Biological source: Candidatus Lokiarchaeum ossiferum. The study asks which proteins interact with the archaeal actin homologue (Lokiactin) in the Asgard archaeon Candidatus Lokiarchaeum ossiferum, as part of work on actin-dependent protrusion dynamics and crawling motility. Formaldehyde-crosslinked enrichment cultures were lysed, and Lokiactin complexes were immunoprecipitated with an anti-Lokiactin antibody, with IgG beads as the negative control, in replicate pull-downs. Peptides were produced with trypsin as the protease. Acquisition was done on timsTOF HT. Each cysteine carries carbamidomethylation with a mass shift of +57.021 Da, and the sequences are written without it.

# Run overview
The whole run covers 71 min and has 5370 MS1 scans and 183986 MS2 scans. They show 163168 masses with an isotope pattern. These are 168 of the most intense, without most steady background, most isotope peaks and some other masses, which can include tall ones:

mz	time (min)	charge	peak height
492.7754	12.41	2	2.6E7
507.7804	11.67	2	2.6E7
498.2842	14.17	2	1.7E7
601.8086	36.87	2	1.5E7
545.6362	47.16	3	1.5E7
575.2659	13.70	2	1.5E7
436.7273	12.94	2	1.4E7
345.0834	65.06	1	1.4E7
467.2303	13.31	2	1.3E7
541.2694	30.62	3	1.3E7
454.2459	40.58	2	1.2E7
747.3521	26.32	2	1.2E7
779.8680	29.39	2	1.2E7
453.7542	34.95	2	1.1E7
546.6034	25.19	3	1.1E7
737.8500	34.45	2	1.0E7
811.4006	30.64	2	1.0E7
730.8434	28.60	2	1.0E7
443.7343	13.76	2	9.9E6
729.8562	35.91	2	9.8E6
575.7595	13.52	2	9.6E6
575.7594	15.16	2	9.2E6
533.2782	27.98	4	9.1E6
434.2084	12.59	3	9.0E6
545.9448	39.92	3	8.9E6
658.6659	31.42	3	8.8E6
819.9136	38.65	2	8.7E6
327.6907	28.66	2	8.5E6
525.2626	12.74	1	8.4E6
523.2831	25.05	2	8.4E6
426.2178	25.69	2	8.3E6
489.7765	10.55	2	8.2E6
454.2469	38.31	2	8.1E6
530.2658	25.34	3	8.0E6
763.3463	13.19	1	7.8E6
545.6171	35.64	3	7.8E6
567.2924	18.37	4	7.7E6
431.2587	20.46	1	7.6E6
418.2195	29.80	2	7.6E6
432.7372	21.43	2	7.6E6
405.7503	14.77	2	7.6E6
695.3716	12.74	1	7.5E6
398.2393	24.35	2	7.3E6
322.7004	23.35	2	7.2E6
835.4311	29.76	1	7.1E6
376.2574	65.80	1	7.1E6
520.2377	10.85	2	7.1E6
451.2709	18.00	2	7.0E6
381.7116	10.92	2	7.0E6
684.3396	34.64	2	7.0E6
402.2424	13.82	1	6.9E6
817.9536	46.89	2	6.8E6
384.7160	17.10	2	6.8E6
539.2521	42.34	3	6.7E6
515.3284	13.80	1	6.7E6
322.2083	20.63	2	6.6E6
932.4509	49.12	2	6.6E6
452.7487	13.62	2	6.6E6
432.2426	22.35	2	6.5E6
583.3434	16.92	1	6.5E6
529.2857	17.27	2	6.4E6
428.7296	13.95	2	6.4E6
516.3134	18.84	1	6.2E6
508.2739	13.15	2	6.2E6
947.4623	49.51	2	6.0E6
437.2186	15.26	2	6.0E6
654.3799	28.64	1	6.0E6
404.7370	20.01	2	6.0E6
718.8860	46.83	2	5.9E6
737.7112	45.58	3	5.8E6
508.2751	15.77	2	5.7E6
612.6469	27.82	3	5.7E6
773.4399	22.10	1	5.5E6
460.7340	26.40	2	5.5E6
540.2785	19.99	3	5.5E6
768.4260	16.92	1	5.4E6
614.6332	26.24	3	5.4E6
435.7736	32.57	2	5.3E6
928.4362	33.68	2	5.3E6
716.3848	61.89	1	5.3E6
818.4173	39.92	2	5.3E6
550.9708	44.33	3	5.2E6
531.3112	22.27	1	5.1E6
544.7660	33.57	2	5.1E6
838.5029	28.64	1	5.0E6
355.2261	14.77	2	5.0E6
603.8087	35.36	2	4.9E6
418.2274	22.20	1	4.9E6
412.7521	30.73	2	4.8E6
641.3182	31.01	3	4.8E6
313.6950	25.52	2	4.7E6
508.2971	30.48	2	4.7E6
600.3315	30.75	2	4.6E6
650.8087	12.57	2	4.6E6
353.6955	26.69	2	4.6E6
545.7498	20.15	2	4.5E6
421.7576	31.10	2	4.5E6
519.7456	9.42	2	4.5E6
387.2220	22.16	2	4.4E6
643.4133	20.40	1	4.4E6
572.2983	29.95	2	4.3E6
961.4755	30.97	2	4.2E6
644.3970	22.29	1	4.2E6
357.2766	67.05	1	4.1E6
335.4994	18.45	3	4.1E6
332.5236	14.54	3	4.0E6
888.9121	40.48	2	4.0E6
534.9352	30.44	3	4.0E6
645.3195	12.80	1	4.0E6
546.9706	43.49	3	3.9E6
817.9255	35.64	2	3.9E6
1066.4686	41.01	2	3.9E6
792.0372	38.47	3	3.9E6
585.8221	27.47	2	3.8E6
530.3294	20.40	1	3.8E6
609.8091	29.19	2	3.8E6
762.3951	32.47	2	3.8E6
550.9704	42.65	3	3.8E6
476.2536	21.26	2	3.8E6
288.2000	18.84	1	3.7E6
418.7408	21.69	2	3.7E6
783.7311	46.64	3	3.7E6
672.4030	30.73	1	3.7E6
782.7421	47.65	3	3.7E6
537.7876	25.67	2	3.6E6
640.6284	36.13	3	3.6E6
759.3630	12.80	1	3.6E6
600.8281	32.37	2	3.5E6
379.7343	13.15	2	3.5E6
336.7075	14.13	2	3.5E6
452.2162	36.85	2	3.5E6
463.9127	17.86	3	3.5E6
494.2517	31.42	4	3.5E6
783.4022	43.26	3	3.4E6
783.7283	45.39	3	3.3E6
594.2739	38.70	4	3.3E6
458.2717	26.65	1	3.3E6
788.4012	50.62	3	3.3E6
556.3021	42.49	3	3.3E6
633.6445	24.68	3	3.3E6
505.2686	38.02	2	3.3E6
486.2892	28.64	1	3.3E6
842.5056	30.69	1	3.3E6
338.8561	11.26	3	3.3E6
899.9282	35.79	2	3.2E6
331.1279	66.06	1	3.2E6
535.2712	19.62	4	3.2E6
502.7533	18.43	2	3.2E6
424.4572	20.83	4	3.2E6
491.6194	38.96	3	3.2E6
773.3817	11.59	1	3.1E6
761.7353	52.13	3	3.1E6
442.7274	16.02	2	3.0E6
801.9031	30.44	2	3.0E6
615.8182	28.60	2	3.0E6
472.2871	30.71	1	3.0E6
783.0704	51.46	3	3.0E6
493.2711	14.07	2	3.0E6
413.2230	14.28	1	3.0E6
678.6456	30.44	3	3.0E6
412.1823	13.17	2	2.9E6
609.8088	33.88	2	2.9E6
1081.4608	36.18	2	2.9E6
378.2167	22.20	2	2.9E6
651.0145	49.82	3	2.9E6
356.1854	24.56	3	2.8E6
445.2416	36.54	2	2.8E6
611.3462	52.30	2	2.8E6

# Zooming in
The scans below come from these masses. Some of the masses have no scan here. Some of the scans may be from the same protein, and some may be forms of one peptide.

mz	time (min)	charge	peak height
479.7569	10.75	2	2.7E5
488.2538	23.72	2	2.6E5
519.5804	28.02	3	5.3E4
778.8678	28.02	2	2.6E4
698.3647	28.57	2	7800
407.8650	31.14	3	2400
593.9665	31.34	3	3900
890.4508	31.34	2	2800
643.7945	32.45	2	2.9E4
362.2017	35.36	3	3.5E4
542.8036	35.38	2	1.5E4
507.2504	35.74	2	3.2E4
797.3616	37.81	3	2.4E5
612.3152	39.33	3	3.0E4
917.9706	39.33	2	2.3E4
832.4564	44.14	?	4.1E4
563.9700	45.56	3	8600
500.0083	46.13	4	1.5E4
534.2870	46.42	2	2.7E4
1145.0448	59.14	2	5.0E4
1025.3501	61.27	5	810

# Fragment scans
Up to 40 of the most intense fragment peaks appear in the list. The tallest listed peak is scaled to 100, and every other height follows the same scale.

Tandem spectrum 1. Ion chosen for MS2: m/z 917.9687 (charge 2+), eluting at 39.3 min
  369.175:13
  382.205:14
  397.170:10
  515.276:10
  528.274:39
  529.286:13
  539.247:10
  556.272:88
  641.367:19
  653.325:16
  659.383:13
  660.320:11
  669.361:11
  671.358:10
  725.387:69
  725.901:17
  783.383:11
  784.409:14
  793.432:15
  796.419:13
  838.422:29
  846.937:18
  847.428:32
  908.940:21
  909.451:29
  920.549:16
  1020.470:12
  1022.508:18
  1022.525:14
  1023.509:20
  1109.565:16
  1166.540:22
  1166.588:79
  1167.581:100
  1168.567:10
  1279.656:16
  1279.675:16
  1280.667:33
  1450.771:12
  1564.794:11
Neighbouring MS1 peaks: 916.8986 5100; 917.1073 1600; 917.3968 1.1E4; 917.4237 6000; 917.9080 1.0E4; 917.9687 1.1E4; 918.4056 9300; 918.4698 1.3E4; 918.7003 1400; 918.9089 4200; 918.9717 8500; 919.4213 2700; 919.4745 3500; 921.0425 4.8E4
Explained peaks: 528.27 [a6], 539.25 [b6-NH3], 556.27 [b6], 641.37 [y5-H2O], 659.38 [y5], 669.36 [b7], 725.39 [y13(2+)], 838.42 [y15-NH3(2+)], 846.94 [y15(2+)], 909.45 [prec-NH3(2+)], 1022.53 [y8], 1109.57 [y9], 1166.59 [y10], 1167.58 [y10 isotope], 1279.66 [y11], 1564.79 [y14]
Likeliest peptide: AAQDGLIGSSFEQDRLK
Confidence: 0.99
From: Chromosome partition protein Smc (NEF87_002809, A0ABY6HSN6)

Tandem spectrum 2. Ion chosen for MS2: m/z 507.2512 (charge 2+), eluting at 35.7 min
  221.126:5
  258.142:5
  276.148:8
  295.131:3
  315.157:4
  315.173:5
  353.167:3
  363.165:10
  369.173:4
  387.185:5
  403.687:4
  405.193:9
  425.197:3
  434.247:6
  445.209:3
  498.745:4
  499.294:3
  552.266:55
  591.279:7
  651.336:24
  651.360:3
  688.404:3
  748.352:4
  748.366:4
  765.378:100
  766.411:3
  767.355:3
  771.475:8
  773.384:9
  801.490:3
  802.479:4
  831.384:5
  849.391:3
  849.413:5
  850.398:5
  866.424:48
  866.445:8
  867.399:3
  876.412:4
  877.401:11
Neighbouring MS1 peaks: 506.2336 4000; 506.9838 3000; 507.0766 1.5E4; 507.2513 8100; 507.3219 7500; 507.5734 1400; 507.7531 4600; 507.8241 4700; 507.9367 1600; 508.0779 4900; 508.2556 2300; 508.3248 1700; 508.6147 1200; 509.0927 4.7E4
Explained peaks: 221.13 [a2], 258.14 [y2-H2O], 363.17 [b3], 387.19 [y3-H2O], 405.19 [y3], 425.20 [y7-NH3(2+)], 445.21 [b4-NH3], 552.27 [y4], 651.34 [y5], 748.35 [y6-NH3], 765.38 [y6], 866.42 [y7]
Likeliest peptide: FTNVFEEK
Confidence: 0.99
From: Response regulator (NEF87_001210, A0ABY6HN35)

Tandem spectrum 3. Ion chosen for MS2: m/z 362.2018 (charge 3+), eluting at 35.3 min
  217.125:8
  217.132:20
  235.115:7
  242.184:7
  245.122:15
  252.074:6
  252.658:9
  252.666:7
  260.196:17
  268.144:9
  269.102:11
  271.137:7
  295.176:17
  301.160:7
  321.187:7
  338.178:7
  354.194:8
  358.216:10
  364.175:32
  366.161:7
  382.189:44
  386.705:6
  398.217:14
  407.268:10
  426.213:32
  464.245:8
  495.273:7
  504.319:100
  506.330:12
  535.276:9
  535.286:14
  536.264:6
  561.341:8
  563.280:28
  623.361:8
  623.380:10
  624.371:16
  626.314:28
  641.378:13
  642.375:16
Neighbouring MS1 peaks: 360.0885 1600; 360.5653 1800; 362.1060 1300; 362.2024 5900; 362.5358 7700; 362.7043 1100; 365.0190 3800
Explained peaks: 252.67 [y4(2+)], 260.20 [y2], 295.18 [b3-H2O], 321.19 [y5(2+)], 358.22 [internal PFI], 366.16 [internal MHP], 382.19 [internal LMH], 386.71 [y6(2+)], 407.27 [y3], 426.21 [b4-H2O], 495.27 [internal HPFI], 504.32 [y4], 563.28 [b5-H2O], 641.38 [y5]
Likeliest peptide: QALMHPFIK
Confidence: 0.99
From: Chromosome partition protein Smc (NEF87_002809, A0ABY6HSN6)

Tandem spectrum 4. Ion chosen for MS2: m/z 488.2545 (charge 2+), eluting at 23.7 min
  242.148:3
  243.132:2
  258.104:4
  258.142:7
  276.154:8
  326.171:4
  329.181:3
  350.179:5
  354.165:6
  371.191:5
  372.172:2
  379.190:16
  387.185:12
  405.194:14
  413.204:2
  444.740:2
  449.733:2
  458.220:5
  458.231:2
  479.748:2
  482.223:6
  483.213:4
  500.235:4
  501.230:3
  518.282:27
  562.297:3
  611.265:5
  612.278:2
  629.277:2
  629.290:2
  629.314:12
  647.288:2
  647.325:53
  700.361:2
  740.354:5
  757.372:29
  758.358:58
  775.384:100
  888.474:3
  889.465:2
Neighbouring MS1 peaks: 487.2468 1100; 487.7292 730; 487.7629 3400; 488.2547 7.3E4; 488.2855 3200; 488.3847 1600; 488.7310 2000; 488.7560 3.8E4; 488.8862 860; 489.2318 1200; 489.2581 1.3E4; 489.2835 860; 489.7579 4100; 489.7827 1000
Explained peaks: 242.15 [internal LQ], 243.13 [internal EI], 258.14 [y2-H2O], 276.15 [y2], 329.18 [b3], 371.19 [internal LQE], 379.19 [y6-H2O(2+)], 387.19 [y3-H2O], 405.19 [y3], 444.74 [y7(2+)], 458.22 [b4], 479.75 [prec-NH3(2+)], 500.24 [internal QEIE], 518.28 [y4], 629.31 [y5-H2O], 647.33 [y5], 700.36 [b6], 757.37 [y6-H2O], 758.36 [y6-NH3], 775.38 [y6], 888.47 [y7]
Likeliest peptide: SLQEIEEK
Confidence: 0.99
From: Chromosome partition protein Smc (NEF87_002809, A0ABY6HSN6)

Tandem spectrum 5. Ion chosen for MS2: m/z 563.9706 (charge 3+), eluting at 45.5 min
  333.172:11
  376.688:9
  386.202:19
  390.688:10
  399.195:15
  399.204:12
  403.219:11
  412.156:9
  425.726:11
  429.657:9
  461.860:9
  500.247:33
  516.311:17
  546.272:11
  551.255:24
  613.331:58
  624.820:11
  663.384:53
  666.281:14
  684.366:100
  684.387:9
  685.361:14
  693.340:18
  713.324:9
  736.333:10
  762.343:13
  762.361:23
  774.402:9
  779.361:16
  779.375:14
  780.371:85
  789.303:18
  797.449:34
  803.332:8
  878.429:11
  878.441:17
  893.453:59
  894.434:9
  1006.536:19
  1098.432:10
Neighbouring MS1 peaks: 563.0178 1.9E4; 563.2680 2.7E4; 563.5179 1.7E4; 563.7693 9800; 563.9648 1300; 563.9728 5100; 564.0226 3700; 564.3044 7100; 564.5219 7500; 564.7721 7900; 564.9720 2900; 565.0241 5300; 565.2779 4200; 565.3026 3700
Explained peaks: 390.69 [b6(2+)], 399.20 [y3], 500.25 [y4], 546.27 [b4], 613.33 [y5], 684.37 [y6], 693.34 [b5], 762.36 [b6-H2O], 780.37 [b6], 797.45 [y7], 893.45 [b7], 1006.54 [b8]
Likeliest peptide: YRPEFSILAITHDK
Confidence: 0.99
From: Pyruvate kinase (NEF87_004534, A0ABY6HXJ5)

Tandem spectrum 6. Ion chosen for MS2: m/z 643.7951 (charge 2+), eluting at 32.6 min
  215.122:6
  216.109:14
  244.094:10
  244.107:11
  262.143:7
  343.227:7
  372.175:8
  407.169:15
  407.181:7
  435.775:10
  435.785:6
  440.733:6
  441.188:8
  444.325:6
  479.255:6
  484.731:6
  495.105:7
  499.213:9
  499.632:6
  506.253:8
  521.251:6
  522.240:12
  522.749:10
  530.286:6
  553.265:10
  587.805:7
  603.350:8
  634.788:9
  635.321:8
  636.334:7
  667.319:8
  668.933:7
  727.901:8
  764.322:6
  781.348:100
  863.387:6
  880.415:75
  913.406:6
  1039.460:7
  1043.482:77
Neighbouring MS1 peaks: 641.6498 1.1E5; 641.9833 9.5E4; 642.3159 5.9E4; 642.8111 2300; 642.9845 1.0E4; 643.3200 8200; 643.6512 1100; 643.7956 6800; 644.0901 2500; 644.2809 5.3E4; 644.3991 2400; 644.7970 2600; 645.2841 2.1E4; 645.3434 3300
Explained peaks: 216.11 [a2], 244.09 [internal QD], 244.11 [b2], 262.14 [y2], 407.17 [b3], 522.24 [y8(2+)], 553.27 [y4], 634.79 [prec-H2O(2+)], 764.32 [y6-NH3], 781.35 [y6], 863.39 [y7-NH3], 880.42 [y7], 1043.48 [y8]
Likeliest peptide: GWYVNNYQDK
Confidence: 0.99
From: Chromosome partition protein Smc (NEF87_002809, A0ABY6HSN6)

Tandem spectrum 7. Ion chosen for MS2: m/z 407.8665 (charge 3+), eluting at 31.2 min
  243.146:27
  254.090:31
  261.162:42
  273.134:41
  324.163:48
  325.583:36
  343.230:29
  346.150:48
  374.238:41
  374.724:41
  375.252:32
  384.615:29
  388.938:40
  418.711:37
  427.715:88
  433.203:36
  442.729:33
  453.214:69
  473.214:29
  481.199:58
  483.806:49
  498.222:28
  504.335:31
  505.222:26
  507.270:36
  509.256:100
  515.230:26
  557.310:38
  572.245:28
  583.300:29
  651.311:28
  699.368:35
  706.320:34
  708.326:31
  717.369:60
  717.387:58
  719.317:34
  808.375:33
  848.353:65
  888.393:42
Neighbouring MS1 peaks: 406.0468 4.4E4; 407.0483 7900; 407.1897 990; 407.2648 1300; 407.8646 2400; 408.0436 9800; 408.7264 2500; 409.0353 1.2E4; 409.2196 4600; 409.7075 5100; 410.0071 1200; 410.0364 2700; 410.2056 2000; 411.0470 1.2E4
Explained peaks: 243.15 [y3-H2O], 374.24 [y4], 418.71 [y8-H2O(2+)], 427.72 [y8(2+)], 481.20 [internal HDVE], 505.22 [b4], 509.26 [y9(2+)], 699.37 [y7-H2O], 717.37 [y7], 719.32 [b6], 848.35 [b7]
Likeliest peptide: GFYHDVEIGGK
Confidence: 0.98
From: Pyruvate kinase (NEF87_004534, A0ABY6HXJ5)

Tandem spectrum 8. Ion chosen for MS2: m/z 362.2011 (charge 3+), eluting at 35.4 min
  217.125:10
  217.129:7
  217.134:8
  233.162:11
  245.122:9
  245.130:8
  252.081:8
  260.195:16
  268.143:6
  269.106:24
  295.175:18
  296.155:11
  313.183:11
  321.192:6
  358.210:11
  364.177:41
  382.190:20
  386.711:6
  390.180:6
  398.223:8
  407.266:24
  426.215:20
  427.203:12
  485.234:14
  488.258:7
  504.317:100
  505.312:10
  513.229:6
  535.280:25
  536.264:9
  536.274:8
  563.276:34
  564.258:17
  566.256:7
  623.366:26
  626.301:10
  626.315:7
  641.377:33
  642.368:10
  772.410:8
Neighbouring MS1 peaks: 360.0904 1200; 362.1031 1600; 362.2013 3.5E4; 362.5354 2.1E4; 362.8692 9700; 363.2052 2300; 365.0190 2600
Same precursor as scan 3 and at about the same time. Shared peaks include that scan's y2, y3, y4, y5, y5(2+) and y6(2+).
Explained peaks: 217.13 [internal LM-CO], 245.13 [internal LM], 260.20 [y2], 269.11 [internal MH], 295.18 [b3-H2O], 296.16 [b3-NH3], 313.18 [b3], 321.19 [y5(2+)], 358.21 [internal PFI], 382.19 [internal LMH], 386.71 [y6(2+)], 407.27 [y3], 426.22 [b4-H2O], 427.20 [b4-NH3], 504.32 [y4], 513.23 [internal MHPF], 563.28 [b5-H2O], 564.26 [b5-NH3], 641.38 [y5], 772.41 [y6]
Likeliest peptide: QALMHPFIK
Confidence: 0.99
From: Chromosome partition protein Smc (NEF87_002809, A0ABY6HSN6)

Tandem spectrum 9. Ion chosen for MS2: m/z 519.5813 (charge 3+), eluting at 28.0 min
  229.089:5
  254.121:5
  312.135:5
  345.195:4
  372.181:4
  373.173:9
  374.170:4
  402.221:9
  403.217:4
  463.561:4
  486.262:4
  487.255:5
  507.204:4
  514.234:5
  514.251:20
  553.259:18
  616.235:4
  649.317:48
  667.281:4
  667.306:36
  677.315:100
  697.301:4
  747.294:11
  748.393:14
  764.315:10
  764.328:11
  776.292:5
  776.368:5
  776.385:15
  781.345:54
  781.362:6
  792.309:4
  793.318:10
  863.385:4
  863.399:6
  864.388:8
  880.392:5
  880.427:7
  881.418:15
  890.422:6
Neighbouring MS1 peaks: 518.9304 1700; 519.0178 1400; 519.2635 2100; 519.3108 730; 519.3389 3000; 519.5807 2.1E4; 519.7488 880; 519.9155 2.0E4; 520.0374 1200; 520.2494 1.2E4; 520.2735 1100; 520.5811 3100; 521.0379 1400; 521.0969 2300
Relative to scan 6, this peptide measures about 270.15 Da heavier. Shared peaks include that scan's y4, y6 and y7. Moved by the same mass: that scan's b2 to 514.25 (b4 here), b3 to 677.32 (b5 here).
Explained peaks: 254.12 [b2-NH3], 372.18 [y3-H2O], 373.17 [y3-NH3], 514.25 [b4], 553.26 [y4], 649.32 [a5], 667.31 [y5], 677.32 [b5], 697.30 [b11-NH3(2+)], 748.39 [a6], 764.32 [y6-NH3], 776.39 [b6], 781.35 [y6], 863.39 [y7-NH3], 880.43 [y7], 890.42 [b7]
Likeliest peptide: NRGWYVNNYQDK
Confidence: 0.90
From: Chromosome partition protein Smc (NEF87_002809, A0ABY6HSN6)

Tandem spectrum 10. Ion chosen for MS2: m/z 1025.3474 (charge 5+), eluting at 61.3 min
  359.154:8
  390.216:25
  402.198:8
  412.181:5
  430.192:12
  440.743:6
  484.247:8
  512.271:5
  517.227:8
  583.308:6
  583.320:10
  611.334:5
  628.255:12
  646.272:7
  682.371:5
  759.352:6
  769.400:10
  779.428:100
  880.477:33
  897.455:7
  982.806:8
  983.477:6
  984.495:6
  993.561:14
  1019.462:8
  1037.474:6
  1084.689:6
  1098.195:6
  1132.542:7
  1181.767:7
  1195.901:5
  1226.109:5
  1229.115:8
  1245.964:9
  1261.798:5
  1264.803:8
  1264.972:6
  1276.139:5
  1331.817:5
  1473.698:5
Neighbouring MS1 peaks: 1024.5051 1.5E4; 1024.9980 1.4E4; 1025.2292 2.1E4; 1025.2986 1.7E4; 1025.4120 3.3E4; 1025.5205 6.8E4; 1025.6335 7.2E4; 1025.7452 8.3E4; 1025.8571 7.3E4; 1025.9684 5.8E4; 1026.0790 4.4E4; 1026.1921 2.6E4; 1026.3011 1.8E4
Explained peaks: none
Likeliest peptide: unknown

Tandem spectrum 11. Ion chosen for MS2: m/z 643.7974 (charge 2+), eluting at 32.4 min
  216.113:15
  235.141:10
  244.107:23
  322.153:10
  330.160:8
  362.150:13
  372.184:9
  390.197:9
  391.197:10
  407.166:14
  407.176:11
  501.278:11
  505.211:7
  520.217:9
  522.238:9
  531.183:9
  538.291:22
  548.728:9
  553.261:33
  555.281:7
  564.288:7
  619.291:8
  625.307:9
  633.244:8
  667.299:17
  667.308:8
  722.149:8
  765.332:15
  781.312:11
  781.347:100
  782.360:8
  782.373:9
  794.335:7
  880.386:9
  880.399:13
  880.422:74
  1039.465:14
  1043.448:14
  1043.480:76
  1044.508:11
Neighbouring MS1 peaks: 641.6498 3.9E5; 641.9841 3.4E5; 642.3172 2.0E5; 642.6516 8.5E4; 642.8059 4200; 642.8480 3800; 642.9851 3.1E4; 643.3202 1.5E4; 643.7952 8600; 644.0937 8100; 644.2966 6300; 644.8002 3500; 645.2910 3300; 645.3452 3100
Same precursor as scan 6 and at about the same time. Shared peaks include scan 6's b2, b3, y4, y6, y7, y8 and y8(2+).
Explained peaks: 216.11 [a2], 244.11 [b2], 372.18 [y3-H2O], 390.20 [y3], 407.18 [b3], 520.22 [internal NNYQ], 522.24 [y8(2+)], 553.26 [y4], 667.31 [y5], 781.35 [y6], 880.42 [y7], 1043.48 [y8]
Likeliest peptide: GWYVNNYQDK
Confidence: 0.99
From: Chromosome partition protein Smc (NEF87_002809, A0ABY6HSN6)

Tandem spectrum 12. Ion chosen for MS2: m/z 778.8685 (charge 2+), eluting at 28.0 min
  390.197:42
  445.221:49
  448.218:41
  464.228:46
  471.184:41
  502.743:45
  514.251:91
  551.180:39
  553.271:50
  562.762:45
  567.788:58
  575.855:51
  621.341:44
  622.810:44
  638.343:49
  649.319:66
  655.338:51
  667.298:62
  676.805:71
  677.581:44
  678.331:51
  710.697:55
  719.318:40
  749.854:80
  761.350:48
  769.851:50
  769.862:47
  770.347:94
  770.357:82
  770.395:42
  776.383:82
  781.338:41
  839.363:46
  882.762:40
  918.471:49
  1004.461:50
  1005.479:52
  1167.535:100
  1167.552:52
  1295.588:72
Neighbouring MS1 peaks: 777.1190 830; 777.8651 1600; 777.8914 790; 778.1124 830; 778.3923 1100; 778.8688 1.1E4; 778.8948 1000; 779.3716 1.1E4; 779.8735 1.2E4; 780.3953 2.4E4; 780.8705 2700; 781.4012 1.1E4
The same neutral mass as scan 9, in a different charge state and at about the same time. Shared peaks include scan 9's b4, b6, y4, y5 and y6.
Explained peaks: 390.20 [y3], 502.74 [b8(2+)], 514.25 [b4], 553.27 [y4], 667.30 [y5], 769.86 [prec-H2O(2+)], 770.36 [prec-NH3(2+)], 776.38 [b6], 781.34 [y6], 1004.46 [b8], 1167.54 [b9], 1295.59 [b10]
Likeliest peptide: NRGWYVNNYQDK
Confidence: 0.99
From: Chromosome partition protein Smc (NEF87_002809, A0ABY6HSN6)

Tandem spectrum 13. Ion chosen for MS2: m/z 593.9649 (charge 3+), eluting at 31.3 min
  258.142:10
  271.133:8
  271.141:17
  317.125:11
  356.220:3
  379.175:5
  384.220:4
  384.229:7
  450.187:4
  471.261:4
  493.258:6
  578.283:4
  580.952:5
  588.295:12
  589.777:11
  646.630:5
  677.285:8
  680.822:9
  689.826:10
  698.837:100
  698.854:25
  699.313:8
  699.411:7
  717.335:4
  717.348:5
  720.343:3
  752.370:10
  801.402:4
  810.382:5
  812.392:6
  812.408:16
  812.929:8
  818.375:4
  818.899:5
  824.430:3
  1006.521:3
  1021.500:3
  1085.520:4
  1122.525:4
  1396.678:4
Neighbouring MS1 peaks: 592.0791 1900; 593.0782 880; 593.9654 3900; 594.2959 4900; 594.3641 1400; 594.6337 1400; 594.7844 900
Explained peaks: 258.14 [y2-H2O], 271.14 [b3], 384.22 [b4], 578.28 [y10(2+)], 588.30 [y5], 689.83 [y13-H2O(2+)], 698.84 [y13(2+)], 717.34 [y6], 812.41 [y15(2+)], 818.38 [y7], 1396.68 [y13]
Likeliest peptide: GVNIPSGHLSTENPTEK
Confidence: 0.90
From: Pyruvate kinase (NEF87_004534, A0ABY6HXJ5)

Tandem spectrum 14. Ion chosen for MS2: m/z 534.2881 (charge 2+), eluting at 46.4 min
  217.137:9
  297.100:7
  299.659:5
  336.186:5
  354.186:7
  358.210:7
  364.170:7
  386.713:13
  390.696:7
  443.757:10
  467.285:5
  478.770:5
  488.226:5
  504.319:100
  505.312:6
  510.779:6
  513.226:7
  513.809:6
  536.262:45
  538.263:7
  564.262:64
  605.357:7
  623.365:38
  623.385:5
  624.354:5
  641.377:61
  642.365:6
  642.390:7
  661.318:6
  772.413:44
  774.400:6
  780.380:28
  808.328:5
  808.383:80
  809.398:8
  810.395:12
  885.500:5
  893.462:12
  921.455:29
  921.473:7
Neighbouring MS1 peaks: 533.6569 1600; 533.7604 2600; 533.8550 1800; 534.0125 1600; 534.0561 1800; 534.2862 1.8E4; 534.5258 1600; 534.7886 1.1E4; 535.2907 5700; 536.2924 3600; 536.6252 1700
Against scan 8, the neutral mass is about 17.02 Da lighter. Shared peaks include scan 8's y4, y5, y6 and y6(2+).
Explained peaks: 358.21 [internal PFI], 386.71 [y6(2+)], 478.77 [y8(2+)], 504.32 [y4], 513.23 [internal MHPF], 536.26 [a5], 564.26 [b5], 624.35 [y5-NH3], 641.38 [y5], 661.32 [b6], 772.41 [y6], 808.38 [b7], 885.50 [y7], 921.47 [b8]
Likeliest peptide: [-17.0265]-QALMHPFIK
Confidence: 0.99
From: Chromosome partition protein Smc (NEF87_002809, A0ABY6HSN6)

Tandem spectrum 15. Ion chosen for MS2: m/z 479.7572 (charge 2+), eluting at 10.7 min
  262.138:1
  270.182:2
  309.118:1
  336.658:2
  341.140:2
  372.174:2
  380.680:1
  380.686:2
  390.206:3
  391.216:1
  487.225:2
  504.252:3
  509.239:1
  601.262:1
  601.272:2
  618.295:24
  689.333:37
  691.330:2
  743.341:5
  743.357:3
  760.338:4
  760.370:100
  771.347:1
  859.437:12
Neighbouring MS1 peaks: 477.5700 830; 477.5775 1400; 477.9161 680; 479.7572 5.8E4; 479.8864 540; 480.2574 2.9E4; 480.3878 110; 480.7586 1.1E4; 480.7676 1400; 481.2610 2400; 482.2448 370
Explained peaks: none
Likeliest peptide: no reliable match

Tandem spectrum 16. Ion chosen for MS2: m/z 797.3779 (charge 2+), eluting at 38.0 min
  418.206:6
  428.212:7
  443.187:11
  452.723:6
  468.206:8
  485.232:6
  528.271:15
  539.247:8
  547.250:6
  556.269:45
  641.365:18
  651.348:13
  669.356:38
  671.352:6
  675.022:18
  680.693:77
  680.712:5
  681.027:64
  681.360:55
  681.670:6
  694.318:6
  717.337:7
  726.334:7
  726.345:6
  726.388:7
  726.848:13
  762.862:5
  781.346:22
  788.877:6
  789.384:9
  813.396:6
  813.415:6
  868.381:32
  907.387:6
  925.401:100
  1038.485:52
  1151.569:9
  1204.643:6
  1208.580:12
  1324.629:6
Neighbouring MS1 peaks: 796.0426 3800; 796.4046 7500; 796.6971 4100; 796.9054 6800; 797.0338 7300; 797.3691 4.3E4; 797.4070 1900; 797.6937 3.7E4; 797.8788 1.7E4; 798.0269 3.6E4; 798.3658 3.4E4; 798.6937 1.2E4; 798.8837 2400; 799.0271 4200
Compared with scan 1, this peptide measures about 241.18 Da lighter. Shared peaks include scan 1's b6 and b7. Shifted by that mass: that scan's y5 to 418.21 (y3 here), y8 to 781.35 (y6 here), y9 to 868.38 (y7 here), y10 to 925.40 (y8 here), y11 to 1038.49 (y9 here).
Explained peaks: 418.21 [y3], 443.19 [b5], 539.25 [b6-NH3], 547.25 [y4], 556.27 [b6], 641.37 [a7], 651.35 [b7-H2O], 669.36 [b7], 694.32 [y5], 717.34 [y13-H2O(2+)], 726.35 [y13(2+)], 726.39 [b8], 781.35 [y6], 788.88 [prec-NH3(2+)], 789.38 [prec-NH3(2+) isotope], 813.42 [b9], 868.38 [y7], 907.39 [y8-H2O], 925.40 [y8], 1038.49 [y9], 1151.57 [y10], 1208.58 [y11]
Likeliest peptide: AAQDGLIGSSFEQDR
Confidence: 0.99
From: Chromosome partition protein Smc (NEF87_002809, A0ABY6HSN6)

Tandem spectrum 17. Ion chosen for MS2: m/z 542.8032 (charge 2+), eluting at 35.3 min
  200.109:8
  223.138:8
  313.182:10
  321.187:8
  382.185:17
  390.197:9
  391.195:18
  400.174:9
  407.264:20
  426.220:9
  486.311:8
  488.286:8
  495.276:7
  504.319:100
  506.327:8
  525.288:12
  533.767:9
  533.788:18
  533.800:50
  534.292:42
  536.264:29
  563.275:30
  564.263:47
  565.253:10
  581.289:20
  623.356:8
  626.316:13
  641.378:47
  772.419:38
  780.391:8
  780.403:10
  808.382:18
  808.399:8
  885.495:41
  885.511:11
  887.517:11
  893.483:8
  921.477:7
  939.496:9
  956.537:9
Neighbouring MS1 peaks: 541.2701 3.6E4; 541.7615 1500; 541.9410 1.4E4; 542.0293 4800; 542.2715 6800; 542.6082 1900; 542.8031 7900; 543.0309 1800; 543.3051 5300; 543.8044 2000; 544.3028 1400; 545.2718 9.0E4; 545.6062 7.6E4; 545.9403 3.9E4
Same neutral mass as scan 3, in a different charge state and at about the same time. Recurring here: that scan's y3, y4, y5 and y5(2+).
Explained peaks: 313.18 [b3], 321.19 [y5(2+)], 382.19 [internal HPF], 407.26 [y3], 426.22 [b4-H2O], 504.32 [y4], 533.80 [prec-H2O(2+)], 534.29 [prec-NH3(2+)], 563.28 [b5-H2O], 564.26 [b5-NH3], 581.29 [b5], 641.38 [y5], 772.42 [y6], 808.38 [b7-NH3], 885.50 [y7], 921.48 [b8-NH3], 939.50 [y8-NH3], 956.54 [y8]
Likeliest peptide: QALMHPFIK
Confidence: 0.99
From: Chromosome partition protein Smc (NEF87_002809, A0ABY6HSN6)

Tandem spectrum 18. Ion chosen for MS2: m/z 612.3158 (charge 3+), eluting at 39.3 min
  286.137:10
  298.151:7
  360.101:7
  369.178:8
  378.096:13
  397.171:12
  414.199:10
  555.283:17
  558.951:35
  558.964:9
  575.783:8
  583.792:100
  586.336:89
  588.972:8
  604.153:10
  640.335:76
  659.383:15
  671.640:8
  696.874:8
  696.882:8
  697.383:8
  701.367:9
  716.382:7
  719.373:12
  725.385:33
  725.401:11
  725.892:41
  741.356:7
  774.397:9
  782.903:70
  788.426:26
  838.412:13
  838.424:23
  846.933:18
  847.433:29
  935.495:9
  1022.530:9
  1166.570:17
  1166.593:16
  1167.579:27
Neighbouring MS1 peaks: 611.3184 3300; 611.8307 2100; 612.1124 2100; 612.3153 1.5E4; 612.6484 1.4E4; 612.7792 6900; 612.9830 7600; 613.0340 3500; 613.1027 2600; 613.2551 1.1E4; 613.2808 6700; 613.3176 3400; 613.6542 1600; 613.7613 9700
Same neutral mass as scan 1, at another charge and at about the same time. Recurring here: scan 1's y5, y8, y10, y13(2+) and y15(2+).
Explained peaks: 414.20 [internal QDGL], 555.28 [y9(2+)], 583.79 [y10(2+)], 640.34 [y11(2+)], 659.38 [y5], 696.87 [y12(2+)], 716.38 [y13-H2O(2+)], 725.39 [y13(2+)], 725.89 [y13(2+) isotope], 774.40 [y14-NH3(2+)], 782.90 [y14(2+)], 788.43 [y6], 838.41 [y15-NH3(2+)], 846.93 [y15(2+)], 847.43 [y15(2+) isotope], 935.50 [y7], 1022.53 [y8], 1166.57 [y10]
Likeliest peptide: AAQDGLIGSSFEQDRLK
Confidence: 0.99
From: Chromosome partition protein Smc (NEF87_002809, A0ABY6HSN6)

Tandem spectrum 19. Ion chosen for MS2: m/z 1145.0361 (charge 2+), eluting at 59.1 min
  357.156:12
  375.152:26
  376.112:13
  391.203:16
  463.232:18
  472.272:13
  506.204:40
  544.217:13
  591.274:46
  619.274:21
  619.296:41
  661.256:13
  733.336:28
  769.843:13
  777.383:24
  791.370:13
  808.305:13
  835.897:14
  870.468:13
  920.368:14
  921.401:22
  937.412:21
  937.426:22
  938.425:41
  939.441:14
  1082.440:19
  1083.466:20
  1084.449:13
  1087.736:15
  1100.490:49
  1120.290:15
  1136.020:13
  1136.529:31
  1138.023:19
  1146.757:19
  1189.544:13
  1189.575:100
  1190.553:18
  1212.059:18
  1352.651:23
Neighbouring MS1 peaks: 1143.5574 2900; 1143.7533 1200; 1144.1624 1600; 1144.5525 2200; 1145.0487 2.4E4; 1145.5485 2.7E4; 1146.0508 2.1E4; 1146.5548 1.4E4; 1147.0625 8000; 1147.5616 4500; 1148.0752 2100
Explained peaks: 357.16 [b3-H2O], 506.20 [b4], 591.27 [y4], 619.30 [b5], 733.34 [b6], 777.38 [y6], 835.90 [y14(2+)], 937.43 [b8], 1083.47 [b9-NH3], 1100.49 [b9], 1136.02 [prec-H2O(2+)], 1136.53 [prec-NH3(2+)], 1189.58 [y10], 1352.65 [y11]
Likeliest peptide: LTCMINGFYPSDISVEWEK
Confidence: 0.90

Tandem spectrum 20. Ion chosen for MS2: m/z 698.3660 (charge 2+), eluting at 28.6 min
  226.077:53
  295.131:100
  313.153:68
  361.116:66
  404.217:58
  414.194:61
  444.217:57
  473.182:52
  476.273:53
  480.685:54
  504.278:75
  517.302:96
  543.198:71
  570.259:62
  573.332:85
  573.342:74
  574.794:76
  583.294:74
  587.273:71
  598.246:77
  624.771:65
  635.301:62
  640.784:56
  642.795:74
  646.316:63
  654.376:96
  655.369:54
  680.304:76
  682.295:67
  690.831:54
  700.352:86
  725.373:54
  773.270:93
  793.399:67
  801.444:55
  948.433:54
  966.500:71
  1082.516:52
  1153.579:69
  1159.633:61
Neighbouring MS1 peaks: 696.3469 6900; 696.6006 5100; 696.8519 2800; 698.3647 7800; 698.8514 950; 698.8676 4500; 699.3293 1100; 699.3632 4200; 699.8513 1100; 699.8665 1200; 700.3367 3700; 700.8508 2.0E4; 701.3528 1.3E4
Explained peaks: none
Likeliest peptide: not identified

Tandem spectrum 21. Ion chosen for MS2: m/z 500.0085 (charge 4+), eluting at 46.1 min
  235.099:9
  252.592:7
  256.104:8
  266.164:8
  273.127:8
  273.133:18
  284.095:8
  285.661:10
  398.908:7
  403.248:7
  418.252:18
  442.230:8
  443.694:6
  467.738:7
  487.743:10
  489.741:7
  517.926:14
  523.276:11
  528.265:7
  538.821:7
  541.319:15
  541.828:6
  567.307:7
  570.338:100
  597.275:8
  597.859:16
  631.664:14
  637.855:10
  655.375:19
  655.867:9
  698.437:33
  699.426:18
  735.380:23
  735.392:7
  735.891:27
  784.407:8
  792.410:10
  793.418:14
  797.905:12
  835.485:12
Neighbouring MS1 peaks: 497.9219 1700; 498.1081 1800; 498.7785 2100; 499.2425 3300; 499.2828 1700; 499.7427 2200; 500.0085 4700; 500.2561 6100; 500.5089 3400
Explained peaks: 266.16 [internal HK], 273.13 [a2], 398.91 [y10(3+)], 418.25 [y7(2+)], 528.27 [b4], 541.32 [y9(2+)], 570.34 [y5], 597.86 [y10(2+)], 655.38 [y11(2+)], 698.44 [y6], 735.39 [y12(2+)], 792.41 [y13(2+)], 835.49 [y7]
Likeliest peptide: NWLNCDLFVHKPINAR
Confidence: 0.99
From: Response regulator (NEF87_001210, A0ABY6HN35)

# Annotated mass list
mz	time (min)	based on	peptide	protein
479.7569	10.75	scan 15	unassigned	-
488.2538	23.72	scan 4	SLQEIEEK	Chromosome partition protein Smc (A0ABY6HSN6)
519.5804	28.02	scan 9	NRGWYVNNYQDK	Chromosome partition protein Smc (A0ABY6HSN6)
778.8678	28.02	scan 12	NRGWYVNNYQDK	Chromosome partition protein Smc (A0ABY6HSN6)
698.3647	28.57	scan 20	unassigned	-
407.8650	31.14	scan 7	GFYHDVEIGGK	Pyruvate kinase (A0ABY6HXJ5)
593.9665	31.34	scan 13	GVNIPSGHLSTENPTEK	Pyruvate kinase (A0ABY6HXJ5)
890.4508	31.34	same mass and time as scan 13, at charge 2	GVNIPSGHLSTENPTEK	Pyruvate kinase (A0ABY6HXJ5)
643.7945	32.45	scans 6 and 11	GWYVNNYQDK	Chromosome partition protein Smc (A0ABY6HSN6)
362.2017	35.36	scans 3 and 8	QALMHPFIK	Chromosome partition protein Smc (A0ABY6HSN6)
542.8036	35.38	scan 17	QALMHPFIK	Chromosome partition protein Smc (A0ABY6HSN6)
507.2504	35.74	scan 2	FTNVFEEK	Response regulator (A0ABY6HN35)
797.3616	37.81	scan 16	AAQDGLIGSSFEQDR	Chromosome partition protein Smc (A0ABY6HSN6)
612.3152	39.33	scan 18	AAQDGLIGSSFEQDRLK	Chromosome partition protein Smc (A0ABY6HSN6)
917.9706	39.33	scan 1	AAQDGLIGSSFEQDRLK	Chromosome partition protein Smc (A0ABY6HSN6)
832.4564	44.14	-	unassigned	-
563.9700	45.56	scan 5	YRPEFSILAITHDK	Pyruvate kinase (A0ABY6HXJ5)
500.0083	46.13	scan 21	NWLNCDLFVHKPINAR	Response regulator (A0ABY6HN35)
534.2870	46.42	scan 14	[-17.0265]-QALMHPFIK	Chromosome partition protein Smc (A0ABY6HSN6)
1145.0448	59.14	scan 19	LTCMINGFYPSDISVEWEK	-
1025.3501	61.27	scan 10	unassigned	-

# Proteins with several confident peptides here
- Scans 1, 3, 4, 6, 8, 9, 11, 12, 14, 16, 17 and 18: 6 peptides of Chromosome partition protein Smc (NEF87_002809, A0ABY6HSN6). These scans cover residues 102-118, 127-134, 215-226 and 264-272 of its 276 residues.
- Scans 2 and 21: 2 peptides of Response regulator (NEF87_001210, A0ABY6HN35). These scans cover residues 24-31 and 108-123 of its 152 residues.
- Scans 5, 7 and 13: 3 peptides of Pyruvate kinase (NEF87_004534, A0ABY6HXJ5). These scans cover residues 116-126, 163-179 and 400-413 of its 503 residues.